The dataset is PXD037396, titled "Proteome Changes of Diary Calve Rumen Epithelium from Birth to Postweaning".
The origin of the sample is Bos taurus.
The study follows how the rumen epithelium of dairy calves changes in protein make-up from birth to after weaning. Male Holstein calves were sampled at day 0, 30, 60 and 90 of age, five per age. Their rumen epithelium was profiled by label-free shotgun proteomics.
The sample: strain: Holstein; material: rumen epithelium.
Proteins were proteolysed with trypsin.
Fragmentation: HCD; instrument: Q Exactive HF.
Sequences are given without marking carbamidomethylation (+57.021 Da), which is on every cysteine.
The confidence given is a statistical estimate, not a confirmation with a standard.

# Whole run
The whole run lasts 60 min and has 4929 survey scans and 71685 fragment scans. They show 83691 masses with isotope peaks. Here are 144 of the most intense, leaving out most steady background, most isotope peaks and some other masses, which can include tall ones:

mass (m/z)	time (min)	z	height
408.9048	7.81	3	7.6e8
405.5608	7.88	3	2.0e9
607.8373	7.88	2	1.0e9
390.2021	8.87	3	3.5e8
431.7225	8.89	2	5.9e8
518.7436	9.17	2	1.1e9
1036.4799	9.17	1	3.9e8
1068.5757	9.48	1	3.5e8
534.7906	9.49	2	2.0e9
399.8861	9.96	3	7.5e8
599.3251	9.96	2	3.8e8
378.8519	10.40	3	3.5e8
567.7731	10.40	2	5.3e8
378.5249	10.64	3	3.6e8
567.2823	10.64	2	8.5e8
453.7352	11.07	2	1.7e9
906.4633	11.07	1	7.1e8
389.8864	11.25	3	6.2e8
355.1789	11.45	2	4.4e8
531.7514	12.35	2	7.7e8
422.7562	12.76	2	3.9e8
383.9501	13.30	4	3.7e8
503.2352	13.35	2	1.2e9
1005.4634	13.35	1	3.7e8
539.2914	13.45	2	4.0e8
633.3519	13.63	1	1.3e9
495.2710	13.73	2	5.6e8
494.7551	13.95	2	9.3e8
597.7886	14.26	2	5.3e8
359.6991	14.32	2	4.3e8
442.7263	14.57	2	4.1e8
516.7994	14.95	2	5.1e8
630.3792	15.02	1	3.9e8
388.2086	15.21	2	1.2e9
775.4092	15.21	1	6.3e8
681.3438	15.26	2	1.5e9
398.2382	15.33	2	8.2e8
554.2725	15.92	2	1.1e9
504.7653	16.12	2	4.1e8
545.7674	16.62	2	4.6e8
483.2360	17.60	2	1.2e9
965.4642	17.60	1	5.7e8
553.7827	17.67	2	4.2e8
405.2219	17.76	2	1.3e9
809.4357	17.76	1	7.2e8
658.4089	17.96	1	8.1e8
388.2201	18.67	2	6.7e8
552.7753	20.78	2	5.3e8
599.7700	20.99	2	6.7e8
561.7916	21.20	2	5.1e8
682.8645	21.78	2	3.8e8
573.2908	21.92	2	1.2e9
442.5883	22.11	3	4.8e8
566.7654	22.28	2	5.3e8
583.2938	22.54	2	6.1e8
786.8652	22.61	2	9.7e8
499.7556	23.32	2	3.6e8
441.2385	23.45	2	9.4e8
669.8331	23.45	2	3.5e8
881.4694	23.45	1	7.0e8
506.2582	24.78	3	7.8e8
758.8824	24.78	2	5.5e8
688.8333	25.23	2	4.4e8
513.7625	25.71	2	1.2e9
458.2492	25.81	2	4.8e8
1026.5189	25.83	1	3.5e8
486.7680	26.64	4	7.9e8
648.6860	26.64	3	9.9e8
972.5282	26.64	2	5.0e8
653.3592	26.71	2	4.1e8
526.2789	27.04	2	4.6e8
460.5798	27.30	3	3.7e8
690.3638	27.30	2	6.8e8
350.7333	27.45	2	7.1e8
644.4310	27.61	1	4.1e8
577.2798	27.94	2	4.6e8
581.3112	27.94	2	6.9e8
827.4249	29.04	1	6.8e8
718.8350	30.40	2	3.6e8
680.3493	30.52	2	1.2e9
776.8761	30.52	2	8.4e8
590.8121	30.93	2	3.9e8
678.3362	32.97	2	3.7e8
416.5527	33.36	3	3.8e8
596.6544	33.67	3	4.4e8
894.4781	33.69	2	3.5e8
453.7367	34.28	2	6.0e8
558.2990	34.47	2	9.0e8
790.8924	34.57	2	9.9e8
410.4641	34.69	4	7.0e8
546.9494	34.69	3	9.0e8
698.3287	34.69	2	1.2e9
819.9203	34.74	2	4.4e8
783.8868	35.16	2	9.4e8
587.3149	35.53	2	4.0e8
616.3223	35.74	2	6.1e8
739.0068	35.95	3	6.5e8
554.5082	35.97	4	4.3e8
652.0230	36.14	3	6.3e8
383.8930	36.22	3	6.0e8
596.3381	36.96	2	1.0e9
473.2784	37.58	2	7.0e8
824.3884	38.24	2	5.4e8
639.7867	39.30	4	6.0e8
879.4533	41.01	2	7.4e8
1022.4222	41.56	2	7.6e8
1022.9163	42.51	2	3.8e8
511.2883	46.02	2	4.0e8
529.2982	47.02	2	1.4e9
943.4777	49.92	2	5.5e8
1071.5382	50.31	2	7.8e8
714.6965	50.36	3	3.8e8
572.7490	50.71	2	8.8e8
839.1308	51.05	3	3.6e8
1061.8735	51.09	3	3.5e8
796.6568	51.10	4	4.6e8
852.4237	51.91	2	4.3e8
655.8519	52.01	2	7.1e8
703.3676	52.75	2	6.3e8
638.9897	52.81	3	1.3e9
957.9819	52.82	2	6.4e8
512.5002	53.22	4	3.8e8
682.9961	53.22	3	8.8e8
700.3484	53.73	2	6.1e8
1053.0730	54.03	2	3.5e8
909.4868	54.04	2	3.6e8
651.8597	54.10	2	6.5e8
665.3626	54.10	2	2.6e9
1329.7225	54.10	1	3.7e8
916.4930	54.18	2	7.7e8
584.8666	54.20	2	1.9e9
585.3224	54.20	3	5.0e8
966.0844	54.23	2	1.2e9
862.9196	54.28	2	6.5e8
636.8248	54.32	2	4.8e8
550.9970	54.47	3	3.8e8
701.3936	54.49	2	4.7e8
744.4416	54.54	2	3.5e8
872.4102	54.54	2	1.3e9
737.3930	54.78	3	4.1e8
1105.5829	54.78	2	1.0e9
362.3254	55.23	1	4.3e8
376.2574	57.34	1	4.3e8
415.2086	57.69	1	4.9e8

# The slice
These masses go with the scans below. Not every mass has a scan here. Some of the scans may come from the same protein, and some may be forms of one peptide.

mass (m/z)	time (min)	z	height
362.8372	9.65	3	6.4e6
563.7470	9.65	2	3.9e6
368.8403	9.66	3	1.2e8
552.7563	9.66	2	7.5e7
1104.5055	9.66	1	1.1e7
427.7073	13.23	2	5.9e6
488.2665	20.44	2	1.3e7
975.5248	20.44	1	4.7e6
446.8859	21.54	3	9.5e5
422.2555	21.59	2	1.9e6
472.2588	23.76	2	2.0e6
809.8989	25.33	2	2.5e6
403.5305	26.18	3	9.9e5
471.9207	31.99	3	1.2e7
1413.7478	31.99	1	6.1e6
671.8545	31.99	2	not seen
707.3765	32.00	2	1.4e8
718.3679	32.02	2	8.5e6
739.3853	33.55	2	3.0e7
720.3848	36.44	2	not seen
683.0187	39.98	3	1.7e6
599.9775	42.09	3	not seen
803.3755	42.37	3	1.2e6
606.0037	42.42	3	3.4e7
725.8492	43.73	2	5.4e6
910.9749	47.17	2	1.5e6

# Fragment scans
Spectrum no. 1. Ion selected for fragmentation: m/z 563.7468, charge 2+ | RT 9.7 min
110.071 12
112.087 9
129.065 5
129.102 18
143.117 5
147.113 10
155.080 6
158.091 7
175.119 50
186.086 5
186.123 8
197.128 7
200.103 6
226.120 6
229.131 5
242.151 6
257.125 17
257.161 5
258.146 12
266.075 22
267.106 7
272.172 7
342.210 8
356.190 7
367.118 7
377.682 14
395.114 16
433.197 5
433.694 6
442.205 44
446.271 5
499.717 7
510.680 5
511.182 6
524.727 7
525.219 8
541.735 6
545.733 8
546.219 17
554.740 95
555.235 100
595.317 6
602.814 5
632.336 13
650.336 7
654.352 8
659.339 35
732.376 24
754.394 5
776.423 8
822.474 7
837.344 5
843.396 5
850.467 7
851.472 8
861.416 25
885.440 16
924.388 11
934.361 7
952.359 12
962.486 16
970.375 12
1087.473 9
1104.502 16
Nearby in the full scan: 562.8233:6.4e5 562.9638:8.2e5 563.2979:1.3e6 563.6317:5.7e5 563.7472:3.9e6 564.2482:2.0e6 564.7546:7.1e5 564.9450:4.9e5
Peak assignments:
m/z 175.119: y1
m/z 595.317: y5
m/z 732.376: y6
m/z 861.416: y7
m/z 499.717: y8^2
m/z 266.075: b2
m/z 395.114: b3
m/z 952.359: b8
m/z 158.091: y1-17
m/z 843.396: y7-18
m/z 934.361: b8-18
m/z 367.118: a3
m/z 554.740: parent-18^2
m/z 555.235: parent-17^2
m/z 267.106: int(EH)
m/z 110.071: imm(H)
m/z 112.087: imm(R-17)
Top hit: QDEHGYISR, carrying a sodium ion in place of a proton (+21.982 Da) at an undetermined site (90%)

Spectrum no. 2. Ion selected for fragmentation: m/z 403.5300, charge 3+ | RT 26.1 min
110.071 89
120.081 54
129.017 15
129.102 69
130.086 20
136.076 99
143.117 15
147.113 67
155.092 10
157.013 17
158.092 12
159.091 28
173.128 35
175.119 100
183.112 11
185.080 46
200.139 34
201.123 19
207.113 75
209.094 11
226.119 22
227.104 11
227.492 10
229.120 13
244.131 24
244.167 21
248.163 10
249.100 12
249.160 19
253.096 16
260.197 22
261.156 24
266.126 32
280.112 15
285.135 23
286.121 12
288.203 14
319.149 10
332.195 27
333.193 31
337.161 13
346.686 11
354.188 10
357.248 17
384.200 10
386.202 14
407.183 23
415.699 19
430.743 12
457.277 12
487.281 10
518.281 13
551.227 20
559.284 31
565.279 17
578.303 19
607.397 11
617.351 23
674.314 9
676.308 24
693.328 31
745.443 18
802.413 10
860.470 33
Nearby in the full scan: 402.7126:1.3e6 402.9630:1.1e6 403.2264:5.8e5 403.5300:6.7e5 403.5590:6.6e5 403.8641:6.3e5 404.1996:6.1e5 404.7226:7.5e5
Peak assignments:
m/z 147.113: y1
m/z 333.193: y2
m/z 559.284: y4
m/z 674.314: y5
m/z 802.413: y6
m/z 407.183: b3
m/z 129.102: y1-18
m/z 130.086: y1-17
m/z 120.081: imm(F)
m/z 159.091: imm(W)
Top hit: VCFKDPEWK (99%)
Another precursor seems to contribute: AYIDKVEELK (3+), giving y2 260.197, y4 518.281, y5 617.351, y6 745.443, y7 860.470

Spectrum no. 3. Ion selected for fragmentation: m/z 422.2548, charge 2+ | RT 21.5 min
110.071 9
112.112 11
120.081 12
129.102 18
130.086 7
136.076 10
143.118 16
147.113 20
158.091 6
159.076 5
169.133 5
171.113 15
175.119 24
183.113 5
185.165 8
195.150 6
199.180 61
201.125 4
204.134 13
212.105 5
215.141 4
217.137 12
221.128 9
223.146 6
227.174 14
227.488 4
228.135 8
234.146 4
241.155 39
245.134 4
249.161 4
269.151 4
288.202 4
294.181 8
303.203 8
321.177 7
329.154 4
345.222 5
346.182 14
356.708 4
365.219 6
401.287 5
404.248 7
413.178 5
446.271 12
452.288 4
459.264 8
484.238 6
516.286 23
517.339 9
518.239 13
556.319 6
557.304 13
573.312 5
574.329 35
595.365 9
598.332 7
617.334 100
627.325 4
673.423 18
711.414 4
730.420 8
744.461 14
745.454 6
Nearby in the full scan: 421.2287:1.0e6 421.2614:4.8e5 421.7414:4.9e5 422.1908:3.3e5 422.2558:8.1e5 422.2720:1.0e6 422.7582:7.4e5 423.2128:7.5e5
Peak assignments:
m/z 175.119: y1
m/z 346.182: y4
m/z 459.264: y5
m/z 516.286: y6
m/z 617.334: y7
m/z 730.420: y8
m/z 227.174: b2
m/z 158.091: y1-17
m/z 329.154: y4-17
m/z 356.708: y8-18^2
m/z 199.180: a2
Top hit: LITGLGGGR (99%)
Another precursor seems to contribute: VAGVLTVGK (2+), giving y1 147.113, b2 171.113, y2 204.134, b3 228.135, y3 303.203, y4 404.248, y7 673.423, y8 744.461

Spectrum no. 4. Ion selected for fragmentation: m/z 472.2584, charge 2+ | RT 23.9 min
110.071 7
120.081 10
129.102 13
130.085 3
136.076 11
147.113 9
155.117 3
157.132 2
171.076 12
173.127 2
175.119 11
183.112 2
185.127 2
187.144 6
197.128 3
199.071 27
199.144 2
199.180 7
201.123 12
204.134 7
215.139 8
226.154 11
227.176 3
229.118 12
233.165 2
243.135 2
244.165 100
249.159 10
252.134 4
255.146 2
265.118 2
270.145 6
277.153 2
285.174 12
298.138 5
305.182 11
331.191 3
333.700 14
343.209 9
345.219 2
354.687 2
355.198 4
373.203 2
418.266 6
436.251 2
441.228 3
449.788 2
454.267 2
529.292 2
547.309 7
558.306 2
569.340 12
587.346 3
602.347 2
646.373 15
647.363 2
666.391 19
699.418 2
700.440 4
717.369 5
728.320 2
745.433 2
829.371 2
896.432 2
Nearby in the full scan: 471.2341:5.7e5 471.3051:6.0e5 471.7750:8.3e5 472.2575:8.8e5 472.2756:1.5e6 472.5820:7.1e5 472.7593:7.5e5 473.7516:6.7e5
Peak assignments:
m/z 147.113: y1
m/z 204.134: y2
m/z 305.182: y3
m/z 418.266: y4
m/z 547.309: y5
m/z 646.373: y6
m/z 745.433: y7
m/z 199.071: b2
m/z 298.138: b3
m/z 129.102: y1-18
m/z 130.085: y1-17
m/z 201.123: y4-17^2
m/z 529.292: y5-18
m/z 171.076: a2
m/z 270.145: a3
Top hit: (+26)-DGVVEITGK (85%)

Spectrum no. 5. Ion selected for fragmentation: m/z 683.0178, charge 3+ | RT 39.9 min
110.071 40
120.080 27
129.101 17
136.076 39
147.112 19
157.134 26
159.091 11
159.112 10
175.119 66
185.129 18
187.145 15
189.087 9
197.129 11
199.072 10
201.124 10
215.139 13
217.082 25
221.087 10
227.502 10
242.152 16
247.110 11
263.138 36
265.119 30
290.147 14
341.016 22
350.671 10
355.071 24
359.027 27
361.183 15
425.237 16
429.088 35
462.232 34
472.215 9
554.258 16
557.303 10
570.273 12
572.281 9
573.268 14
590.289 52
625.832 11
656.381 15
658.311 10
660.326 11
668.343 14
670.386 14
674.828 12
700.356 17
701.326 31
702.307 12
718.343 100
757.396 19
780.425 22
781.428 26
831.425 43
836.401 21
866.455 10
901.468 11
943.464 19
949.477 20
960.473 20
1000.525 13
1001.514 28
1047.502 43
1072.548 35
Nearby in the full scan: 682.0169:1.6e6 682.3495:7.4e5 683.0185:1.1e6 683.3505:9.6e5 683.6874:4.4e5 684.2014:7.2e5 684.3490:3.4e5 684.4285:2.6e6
Peak assignments:
m/z 175.119: y1
m/z 290.147: y2
m/z 361.183: y3
m/z 462.232: y4
m/z 590.289: y5
m/z 718.343: y6
m/z 831.425: y7
m/z 960.473: y8
m/z 1047.502: y9
m/z 185.129: b2
m/z 557.303: b5
m/z 670.386: b6
m/z 901.468: b9
m/z 1000.525: b10
m/z 572.281: y5-18
m/z 573.268: y5-17
m/z 701.326: y6-17
m/z 350.671: y6-18^2
m/z 943.464: y8-17
m/z 157.134: a2
m/z 189.087: int(SE-28)
m/z 199.072: int(SE-18)
m/z 201.124: int(LS)
m/z 217.082: int(SE)
Top hit: ALSR(cit)QLSSGVSEIQQTADR (80%) / ALSRQ(deam)LSSGVSEIQQTADR (20%)
The doubt is over which residue is modified.

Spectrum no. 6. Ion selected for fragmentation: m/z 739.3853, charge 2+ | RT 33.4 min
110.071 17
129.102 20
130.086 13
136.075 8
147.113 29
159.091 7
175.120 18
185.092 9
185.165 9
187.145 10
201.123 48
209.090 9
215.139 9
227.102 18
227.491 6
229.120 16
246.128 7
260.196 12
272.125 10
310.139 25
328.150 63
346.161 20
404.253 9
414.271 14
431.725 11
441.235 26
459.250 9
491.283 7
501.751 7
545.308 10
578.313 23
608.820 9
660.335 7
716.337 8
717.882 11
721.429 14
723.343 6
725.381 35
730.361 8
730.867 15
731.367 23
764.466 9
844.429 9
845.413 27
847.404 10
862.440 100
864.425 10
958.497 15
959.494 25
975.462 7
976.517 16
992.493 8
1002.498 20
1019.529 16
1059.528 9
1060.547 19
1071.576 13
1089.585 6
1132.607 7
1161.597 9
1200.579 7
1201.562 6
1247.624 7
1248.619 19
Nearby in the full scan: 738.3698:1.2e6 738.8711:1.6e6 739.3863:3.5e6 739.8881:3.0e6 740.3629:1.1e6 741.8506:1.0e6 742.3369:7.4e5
Peak assignments:
m/z 147.113: y1
m/z 260.196: y2
m/z 404.253: y4
m/z 864.425: y8
m/z 992.493: y9
m/z 129.102: y1-18
m/z 130.086: y1-17
m/z 847.404: y8-17
m/z 975.462: y9-17
m/z 185.165: a2
m/z 730.361: parent-18^2
m/z 730.867: parent-17^2
m/z 731.367: parent-17^2 isotope
Top hit: LVCLQSVCNSGLK (90%)

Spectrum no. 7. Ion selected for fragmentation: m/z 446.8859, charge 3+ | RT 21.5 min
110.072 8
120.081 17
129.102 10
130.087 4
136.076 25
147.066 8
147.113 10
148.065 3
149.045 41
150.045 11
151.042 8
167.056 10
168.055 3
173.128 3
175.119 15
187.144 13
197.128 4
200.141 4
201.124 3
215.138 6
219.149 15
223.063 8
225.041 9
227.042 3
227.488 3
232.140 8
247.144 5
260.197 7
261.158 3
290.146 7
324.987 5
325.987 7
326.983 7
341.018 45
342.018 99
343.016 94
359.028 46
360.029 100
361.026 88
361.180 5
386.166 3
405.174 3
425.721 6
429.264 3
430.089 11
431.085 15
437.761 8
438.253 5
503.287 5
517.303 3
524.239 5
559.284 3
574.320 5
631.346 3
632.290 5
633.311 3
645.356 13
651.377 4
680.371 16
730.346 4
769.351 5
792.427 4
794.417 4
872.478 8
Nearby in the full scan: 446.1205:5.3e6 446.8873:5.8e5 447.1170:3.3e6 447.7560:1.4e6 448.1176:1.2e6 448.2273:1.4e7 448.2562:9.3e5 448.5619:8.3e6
Peak assignments:
m/z 175.119: y1
m/z 232.140: y2
m/z 361.180: y3
m/z 524.239: y4
m/z 769.351: y7
m/z 110.072: imm(H)
m/z 136.076: imm(Y)
Top hit: YGLHVSSAYEGR (90%)

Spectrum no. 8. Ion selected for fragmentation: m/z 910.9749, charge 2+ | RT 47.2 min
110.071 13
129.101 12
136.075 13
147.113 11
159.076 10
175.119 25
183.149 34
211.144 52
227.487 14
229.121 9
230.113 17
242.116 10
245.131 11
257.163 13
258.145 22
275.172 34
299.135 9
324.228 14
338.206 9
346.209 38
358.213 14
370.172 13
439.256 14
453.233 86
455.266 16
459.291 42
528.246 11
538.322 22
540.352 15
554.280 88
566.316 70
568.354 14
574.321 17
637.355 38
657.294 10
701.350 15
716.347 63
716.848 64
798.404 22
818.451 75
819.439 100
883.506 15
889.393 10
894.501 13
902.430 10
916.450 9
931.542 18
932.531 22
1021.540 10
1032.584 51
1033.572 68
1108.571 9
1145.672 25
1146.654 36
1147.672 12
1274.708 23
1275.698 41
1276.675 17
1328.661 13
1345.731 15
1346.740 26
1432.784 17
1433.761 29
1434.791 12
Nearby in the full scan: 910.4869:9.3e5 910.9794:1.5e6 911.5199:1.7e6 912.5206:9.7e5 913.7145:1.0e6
Peak assignments:
m/z 175.119: y1
m/z 819.439: y7
m/z 932.531: y8
m/z 1033.572: y9
m/z 1146.654: y10
m/z 1275.698: y11
m/z 1346.740: y12
m/z 1433.761: y13
m/z 159.076: b2
m/z 242.116: b3-18
m/z 370.172: b4-18
m/z 528.246: b6-18
m/z 657.294: b7-18
Top hit: SATQSAEITIPVTFQ(deam)AR (75%) / SATQSAEITIPVTFQAR picked at isotope +1 (5%)
Deamidation and a 13C precursor both add about 1 Da.

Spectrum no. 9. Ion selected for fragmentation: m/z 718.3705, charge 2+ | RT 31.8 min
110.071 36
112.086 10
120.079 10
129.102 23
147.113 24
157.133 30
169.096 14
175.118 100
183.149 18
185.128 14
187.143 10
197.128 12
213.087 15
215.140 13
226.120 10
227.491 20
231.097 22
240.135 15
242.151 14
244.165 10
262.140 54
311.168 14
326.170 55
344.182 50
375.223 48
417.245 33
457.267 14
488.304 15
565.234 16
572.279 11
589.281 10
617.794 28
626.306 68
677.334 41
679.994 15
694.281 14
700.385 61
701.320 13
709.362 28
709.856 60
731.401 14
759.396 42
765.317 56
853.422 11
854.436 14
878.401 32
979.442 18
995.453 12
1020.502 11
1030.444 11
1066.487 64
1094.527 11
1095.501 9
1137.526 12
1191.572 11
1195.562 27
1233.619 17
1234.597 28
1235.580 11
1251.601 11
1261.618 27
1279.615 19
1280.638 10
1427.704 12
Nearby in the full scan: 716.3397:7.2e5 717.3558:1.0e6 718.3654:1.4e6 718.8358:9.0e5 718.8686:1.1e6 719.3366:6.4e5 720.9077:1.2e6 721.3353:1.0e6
Peak assignments: nothing assigned
Top hit: no confident match

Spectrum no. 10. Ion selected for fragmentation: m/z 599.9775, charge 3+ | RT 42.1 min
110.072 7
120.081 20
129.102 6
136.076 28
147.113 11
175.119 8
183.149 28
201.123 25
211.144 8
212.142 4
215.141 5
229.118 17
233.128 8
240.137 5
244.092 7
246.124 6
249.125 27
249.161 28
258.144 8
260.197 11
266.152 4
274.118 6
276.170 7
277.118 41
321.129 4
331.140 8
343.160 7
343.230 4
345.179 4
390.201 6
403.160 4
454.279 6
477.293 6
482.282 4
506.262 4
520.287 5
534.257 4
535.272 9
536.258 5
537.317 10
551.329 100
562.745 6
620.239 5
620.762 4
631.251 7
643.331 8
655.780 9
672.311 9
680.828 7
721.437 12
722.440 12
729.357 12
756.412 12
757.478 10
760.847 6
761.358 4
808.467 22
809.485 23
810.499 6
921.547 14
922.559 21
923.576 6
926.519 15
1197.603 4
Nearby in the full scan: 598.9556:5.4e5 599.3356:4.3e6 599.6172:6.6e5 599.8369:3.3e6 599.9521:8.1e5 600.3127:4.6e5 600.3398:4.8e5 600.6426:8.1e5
Peak assignments: nothing assigned
Top hit: unassigned

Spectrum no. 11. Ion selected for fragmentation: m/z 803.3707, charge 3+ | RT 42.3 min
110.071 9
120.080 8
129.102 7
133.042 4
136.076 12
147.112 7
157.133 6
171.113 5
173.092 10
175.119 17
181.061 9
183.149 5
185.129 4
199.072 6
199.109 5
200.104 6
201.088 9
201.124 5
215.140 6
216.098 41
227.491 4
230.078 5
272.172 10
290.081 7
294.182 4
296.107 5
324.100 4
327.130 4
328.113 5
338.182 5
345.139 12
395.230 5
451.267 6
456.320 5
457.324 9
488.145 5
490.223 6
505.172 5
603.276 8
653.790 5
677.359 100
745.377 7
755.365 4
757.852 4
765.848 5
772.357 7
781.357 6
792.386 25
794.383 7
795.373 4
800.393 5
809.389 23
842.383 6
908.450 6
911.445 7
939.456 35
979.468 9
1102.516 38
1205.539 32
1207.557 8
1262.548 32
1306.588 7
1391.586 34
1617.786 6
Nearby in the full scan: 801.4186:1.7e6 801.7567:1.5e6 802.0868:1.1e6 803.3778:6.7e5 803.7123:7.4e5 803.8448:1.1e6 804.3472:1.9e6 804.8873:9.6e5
Peak assignments:
m/z 175.119: y1
m/z 755.365: y6
m/z 842.383: y7
m/z 490.223: y8^2
m/z 1205.539: y10
m/z 603.276: y10^2
m/z 1306.588: y11
m/z 653.790: y11^2
m/z 1617.786: y14
m/z 809.389: y14^2
m/z 911.445: y16^2
m/z 201.088: b2
m/z 800.393: y14-18^2
m/z 173.092: a2
m/z 110.071: imm(H)
m/z 120.080: imm(F)
m/z 133.042: imm(C(cam))
m/z 136.076: imm(Y)
Top hit: AEGDTLGFPTLTPEHSGTYVCR (90%)

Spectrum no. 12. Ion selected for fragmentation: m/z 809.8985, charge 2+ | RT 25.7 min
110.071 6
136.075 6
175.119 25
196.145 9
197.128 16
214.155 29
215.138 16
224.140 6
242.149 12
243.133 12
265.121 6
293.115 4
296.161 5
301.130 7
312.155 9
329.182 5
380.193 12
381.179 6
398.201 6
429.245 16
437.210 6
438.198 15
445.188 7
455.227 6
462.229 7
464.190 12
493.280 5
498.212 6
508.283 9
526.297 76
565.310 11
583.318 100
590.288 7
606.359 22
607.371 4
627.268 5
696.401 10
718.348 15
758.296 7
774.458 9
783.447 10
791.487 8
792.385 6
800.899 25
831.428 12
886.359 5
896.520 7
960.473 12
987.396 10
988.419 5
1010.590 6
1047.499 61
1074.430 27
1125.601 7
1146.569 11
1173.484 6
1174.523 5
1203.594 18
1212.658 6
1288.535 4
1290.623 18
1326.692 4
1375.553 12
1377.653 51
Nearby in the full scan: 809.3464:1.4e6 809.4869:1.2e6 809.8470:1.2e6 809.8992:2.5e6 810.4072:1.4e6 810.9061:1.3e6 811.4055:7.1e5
Peak assignments:
m/z 175.119: y1
m/z 462.229: y4
m/z 590.288: y5
m/z 718.348: y6
m/z 831.428: y7
m/z 960.473: y8
m/z 1047.499: y9
m/z 1146.569: y10
m/z 1203.594: y11
m/z 1290.623: y12
m/z 1377.653: y13
m/z 242.149: b2
m/z 329.182: b3
m/z 224.140: b2-18
m/z 312.155: b3-17
m/z 398.201: b4-18
m/z 455.227: b5-18
m/z 214.155: a2
m/z 800.899: parent-18^2
Top hit: QLSSGVSEIQQTADR (90%)
Another precursor seems to contribute: LESDVSTQMEYCR (2+), giving b2 243.133, b4 445.188, y3 498.212, y5 758.296, y6 886.359, y7 987.396, y8 1074.430, y10 1288.535, y11 1375.553

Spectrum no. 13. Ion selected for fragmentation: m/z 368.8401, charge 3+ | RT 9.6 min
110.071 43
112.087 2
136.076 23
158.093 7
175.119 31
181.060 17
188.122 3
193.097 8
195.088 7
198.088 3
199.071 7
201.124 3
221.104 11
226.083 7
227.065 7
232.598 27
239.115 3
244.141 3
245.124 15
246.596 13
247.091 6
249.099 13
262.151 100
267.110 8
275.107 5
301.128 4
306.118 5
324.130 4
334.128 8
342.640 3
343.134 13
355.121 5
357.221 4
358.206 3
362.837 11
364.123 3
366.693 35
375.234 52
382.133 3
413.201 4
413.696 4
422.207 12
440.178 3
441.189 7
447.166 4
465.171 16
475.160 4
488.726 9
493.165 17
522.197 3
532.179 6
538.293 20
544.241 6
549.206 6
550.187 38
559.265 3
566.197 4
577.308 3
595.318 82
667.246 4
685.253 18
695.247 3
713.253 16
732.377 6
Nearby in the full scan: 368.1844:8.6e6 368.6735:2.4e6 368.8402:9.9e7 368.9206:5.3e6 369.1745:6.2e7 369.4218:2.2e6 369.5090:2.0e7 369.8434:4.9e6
Against scan 1, the neutral mass is about 21.98 Da lighter. The peaks in common include scan 1's y1, y5 and y6. Shifted by that mass, divided by the ion's charge: scan 1's y8^2 to 488.726.
Peak assignments:
m/z 175.119: y1
m/z 262.151: y2
m/z 375.234: y3
m/z 188.122: y3^2
m/z 538.293: y4
m/z 595.318: y5
m/z 732.377: y6
m/z 366.693: y6^2
m/z 488.726: y8^2
m/z 158.093: y1-17
m/z 244.141: y2-18
m/z 245.124: y2-17
m/z 357.221: y3-18
m/z 358.206: y3-17
m/z 577.308: y5-18
m/z 422.207: y7-18^2
m/z 226.083: b2-18
m/z 227.065: b2-17
m/z 355.121: b3-18
m/z 493.165: b4-17
m/z 246.596: b4-18^2
m/z 549.206: b5-18
m/z 550.187: b5-17
m/z 275.107: b5-18^2
m/z 713.253: b6-17
m/z 362.837: parent-18^3
m/z 195.088: int(HG)
m/z 201.124: int(IS)
m/z 239.115: int(EH-28)
m/z 249.099: int(EH-18)
m/z 267.110: int(EH)
m/z 306.118: int(EHG-18)
m/z 324.130: int(EHG)
m/z 364.123: int(DEH-18)
m/z 382.133: int(DEH)
m/z 110.071: imm(H)
m/z 112.087: imm(R-17)
m/z 136.076: imm(Y)
Top hit: QDEHGYISR (99%)

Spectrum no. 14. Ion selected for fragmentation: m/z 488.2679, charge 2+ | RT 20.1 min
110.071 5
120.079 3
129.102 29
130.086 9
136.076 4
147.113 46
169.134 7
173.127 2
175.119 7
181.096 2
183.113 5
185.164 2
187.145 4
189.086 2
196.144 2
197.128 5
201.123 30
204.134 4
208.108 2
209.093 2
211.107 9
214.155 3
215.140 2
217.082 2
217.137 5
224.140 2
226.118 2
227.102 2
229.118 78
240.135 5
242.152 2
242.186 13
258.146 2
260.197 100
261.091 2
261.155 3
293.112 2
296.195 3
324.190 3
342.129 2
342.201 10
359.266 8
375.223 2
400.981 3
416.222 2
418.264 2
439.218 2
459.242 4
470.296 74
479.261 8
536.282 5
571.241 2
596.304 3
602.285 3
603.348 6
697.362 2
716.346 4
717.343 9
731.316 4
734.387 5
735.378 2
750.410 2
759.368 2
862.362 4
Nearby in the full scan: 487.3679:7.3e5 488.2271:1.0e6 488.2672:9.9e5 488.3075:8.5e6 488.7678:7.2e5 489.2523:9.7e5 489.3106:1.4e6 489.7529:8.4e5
Peak assignments:
m/z 147.113: y1
m/z 204.134: y2
m/z 418.264: y4
m/z 603.348: y6
m/z 734.387: y7
m/z 242.152: b2
m/z 129.102: y1-18
m/z 130.086: y1-17
m/z 201.123: y4-17^2
m/z 224.140: b2-18
m/z 214.155: a2
m/z 479.261: parent-18^2
Top hit: QLMGQTLGK (95%)

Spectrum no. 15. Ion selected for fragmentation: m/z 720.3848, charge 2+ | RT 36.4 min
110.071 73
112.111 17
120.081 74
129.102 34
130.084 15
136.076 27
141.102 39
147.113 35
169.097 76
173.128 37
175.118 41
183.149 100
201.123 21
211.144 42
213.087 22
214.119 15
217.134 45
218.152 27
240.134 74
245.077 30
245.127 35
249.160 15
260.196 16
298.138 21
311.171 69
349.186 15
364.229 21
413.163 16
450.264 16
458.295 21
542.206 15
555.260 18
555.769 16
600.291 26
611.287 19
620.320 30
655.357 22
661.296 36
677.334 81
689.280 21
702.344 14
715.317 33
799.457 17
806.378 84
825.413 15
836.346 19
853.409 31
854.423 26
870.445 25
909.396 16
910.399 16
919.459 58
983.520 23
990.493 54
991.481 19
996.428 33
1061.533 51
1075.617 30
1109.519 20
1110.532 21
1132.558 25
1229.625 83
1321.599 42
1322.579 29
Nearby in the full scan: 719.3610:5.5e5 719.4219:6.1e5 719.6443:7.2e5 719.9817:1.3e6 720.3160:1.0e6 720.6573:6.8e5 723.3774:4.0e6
Peak assignments:
m/z 175.118: y1
m/z 620.320: y5
m/z 677.334: y6
m/z 806.378: y7
m/z 919.459: y8
m/z 990.493: y9
m/z 1061.533: y10
m/z 1132.558: y11
m/z 1229.625: y12
m/z 211.144: b2
m/z 450.264: b5
m/z 183.149: a2
m/z 214.119: int(AAA)
m/z 240.134: int(PAA)
m/z 311.171: int(PAAA)
m/z 136.076: imm(Y)
Top hit: (+26)-ALPAAAIEGPAYNR (80%)

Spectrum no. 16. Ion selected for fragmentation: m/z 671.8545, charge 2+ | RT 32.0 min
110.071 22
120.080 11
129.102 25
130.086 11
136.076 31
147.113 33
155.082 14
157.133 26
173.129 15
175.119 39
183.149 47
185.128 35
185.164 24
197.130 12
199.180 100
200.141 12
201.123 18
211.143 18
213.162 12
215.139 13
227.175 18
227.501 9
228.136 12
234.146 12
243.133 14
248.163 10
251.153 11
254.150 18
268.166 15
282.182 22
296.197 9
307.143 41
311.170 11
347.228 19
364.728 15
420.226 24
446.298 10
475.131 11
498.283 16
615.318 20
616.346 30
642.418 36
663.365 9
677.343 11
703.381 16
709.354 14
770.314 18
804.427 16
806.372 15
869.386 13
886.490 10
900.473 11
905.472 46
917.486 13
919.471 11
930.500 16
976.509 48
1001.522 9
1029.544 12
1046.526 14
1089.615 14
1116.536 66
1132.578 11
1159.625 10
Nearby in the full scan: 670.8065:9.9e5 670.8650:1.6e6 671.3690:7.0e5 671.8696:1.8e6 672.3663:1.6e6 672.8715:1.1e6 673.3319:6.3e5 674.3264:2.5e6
Peak assignments:
m/z 175.119: y1
m/z 677.343: y6
m/z 806.372: y7
m/z 919.471: y8
m/z 1132.578: y11
m/z 615.318: y12^2
m/z 211.143: b2
m/z 282.182: b3
m/z 183.149: a2
m/z 136.076: imm(Y)
Top hit: LPAAAIEGPAYNR (70%) / LLAYALDYWSK (10%)
The evidence is split between these peptides.

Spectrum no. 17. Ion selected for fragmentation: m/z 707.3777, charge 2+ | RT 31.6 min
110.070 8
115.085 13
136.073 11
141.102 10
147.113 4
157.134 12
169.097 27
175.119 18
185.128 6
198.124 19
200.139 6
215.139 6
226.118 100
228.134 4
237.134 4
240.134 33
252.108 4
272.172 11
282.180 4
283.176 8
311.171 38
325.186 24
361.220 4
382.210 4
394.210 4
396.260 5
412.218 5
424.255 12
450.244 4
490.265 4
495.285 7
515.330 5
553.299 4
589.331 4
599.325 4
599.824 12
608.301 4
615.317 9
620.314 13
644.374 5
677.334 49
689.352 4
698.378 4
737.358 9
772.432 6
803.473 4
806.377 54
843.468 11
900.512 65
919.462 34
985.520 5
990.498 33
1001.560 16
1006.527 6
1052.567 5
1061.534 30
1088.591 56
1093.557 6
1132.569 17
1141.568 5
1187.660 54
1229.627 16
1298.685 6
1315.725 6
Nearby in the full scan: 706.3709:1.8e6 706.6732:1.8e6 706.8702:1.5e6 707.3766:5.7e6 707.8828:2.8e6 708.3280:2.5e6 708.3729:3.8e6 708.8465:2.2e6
Peak assignments:
m/z 175.119: y1
m/z 620.314: y5
m/z 677.334: y6
m/z 806.377: y7
m/z 919.462: y8
m/z 990.498: y9
m/z 1061.534: y10
m/z 1132.569: y11
m/z 1229.627: y12
m/z 615.317: y12^2
m/z 185.128: b2
m/z 282.180: b3
m/z 424.255: b5
m/z 157.134: a2
m/z 396.260: a5
m/z 698.378: parent-18^2
m/z 226.118: int(GPA)
m/z 240.134: int(PAA)
m/z 311.171: int(PAAA)
m/z 553.299: int(PAAAIE)
m/z 136.073: imm(Y)
Top hit: ALPAAAIEGPAYNR (99%)
Another precursor seems to contribute: HVAAASAECQSYAQEVAGLR (3+), giving b2 237.134, b5 450.244, y5 515.330, y6 644.374, b8 737.358, y7 772.432, y8 843.468, y9 1006.527, y10 1093.557

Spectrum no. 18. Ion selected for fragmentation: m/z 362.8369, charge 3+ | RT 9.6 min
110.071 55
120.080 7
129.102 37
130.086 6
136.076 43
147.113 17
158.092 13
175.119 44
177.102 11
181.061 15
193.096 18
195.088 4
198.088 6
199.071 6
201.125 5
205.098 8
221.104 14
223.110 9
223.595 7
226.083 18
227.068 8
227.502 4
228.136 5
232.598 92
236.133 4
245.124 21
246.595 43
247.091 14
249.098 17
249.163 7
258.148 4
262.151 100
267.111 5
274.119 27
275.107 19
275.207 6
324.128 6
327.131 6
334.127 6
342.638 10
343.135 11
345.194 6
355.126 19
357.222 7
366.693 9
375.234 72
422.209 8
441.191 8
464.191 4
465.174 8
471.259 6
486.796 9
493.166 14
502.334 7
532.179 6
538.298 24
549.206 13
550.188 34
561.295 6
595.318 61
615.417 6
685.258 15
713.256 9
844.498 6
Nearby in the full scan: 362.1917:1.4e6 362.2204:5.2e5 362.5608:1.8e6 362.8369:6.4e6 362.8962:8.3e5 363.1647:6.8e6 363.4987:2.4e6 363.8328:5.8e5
Against scan 13, the neutral mass is about 18.01 Da lighter. Recurring here: that scan's y1, y2, y3, y4, y5 and y6^2.
Peak assignments:
m/z 175.119: y1
m/z 262.151: y2
m/z 375.234: y3
m/z 538.298: y4
m/z 595.318: y5
m/z 366.693: y6^2
m/z 422.209: y7^2
m/z 355.126: b3
m/z 246.595: b4^2
m/z 549.206: b5
m/z 275.107: b5^2
m/z 158.092: y1-17
m/z 245.124: y2-17
m/z 357.222: y3-18
m/z 226.083: b2-18
m/z 227.068: b2-17
m/z 532.179: b5-17
m/z 327.131: a3
m/z 195.088: int(HG)
m/z 201.125: int(IS)
m/z 221.104: int(E(-h2o)H-28)
m/z 249.098: int(E(-h2o)H)
m/z 110.071: imm(H)
m/z 136.076: imm(Y)
Top hit: QDE(-h2o)HGYISR (85%) / QD(-h2o)EHGYISR (5%)
The doubt is over which residue is modified.

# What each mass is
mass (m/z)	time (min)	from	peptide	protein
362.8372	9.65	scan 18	QDE(-h2o)HGYISR (site uncertain)	HSPB1
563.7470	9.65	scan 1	QDEHGYISR and a sodium ion in place of a proton (+21.982 Da), position not fixed by the fragments	HSPB1
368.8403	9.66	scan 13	QDEHGYISR	HSPB1
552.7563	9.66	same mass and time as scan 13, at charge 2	QDEHGYISR	HSPB1
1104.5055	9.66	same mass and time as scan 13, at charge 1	QDEHGYISR	HSPB1
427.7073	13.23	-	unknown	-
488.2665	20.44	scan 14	QLMGQTLGK	MYBBP1A
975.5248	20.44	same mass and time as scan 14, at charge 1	QLMGQTLGK	MYBBP1A
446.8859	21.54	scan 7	YGLHVSSAYEGR	NECTIN4
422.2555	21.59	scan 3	LITGLGGGR	MYBBP1A
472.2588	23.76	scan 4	(+26)-DGVVEITGK	HSPB1
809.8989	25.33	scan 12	QLSSGVSEIQQTADR	HSPB1
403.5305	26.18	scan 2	VCFKDPEWK	MYBBP1A
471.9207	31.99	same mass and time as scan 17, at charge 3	ALPAAAIEGPAYNR	HSPB1
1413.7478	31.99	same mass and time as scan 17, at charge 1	ALPAAAIEGPAYNR	HSPB1
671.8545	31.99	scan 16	LPAAAIEGPAYNR (uncertain)	HSPB1, if the peptide is right
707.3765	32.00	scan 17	ALPAAAIEGPAYNR	HSPB1
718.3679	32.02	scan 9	unknown	-
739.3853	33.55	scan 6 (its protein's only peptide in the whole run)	LVCLQSVCNSGLK	VPS33A (rests on one peptide)
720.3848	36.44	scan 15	(+26)-ALPAAAIEGPAYNR (uncertain)	HSPB1, if the peptide is right
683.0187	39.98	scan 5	ALSR(cit)QLSSGVSEIQQTADR (site uncertain)	HSPB1
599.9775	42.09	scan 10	unknown	-
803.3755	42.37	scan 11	AEGDTLGFPTLTPEHSGTYVCR	NECTIN4
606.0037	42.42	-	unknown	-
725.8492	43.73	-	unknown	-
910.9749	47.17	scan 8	SATQSAEITIPVTFQ(deam)AR (uncertain)	HSPB1

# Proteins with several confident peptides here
- Scans 1, 4, 5, 8, 12, 13, 17 and 18: 6 peptides of Heat shock protein beta-1 (HSPB1, Q3T149). These scans cover residues 58-90, 111-119, 124-132 and 168-184 of its 201 residues. Scans 15 and 16 may belong here too.
- Scans 2, 3 and 14: 3 peptides of MYB binding protein 1a (MYBBP1A, E1BKX3). These scans cover residues 81-89 and 1058-1075 of its 1353 residues.
- Scans 7 and 11: 2 peptides of Nectin-4 (NECTIN4, Q5E9Z9). These scans cover residues 86-97 and 295-316 of its 510 residues.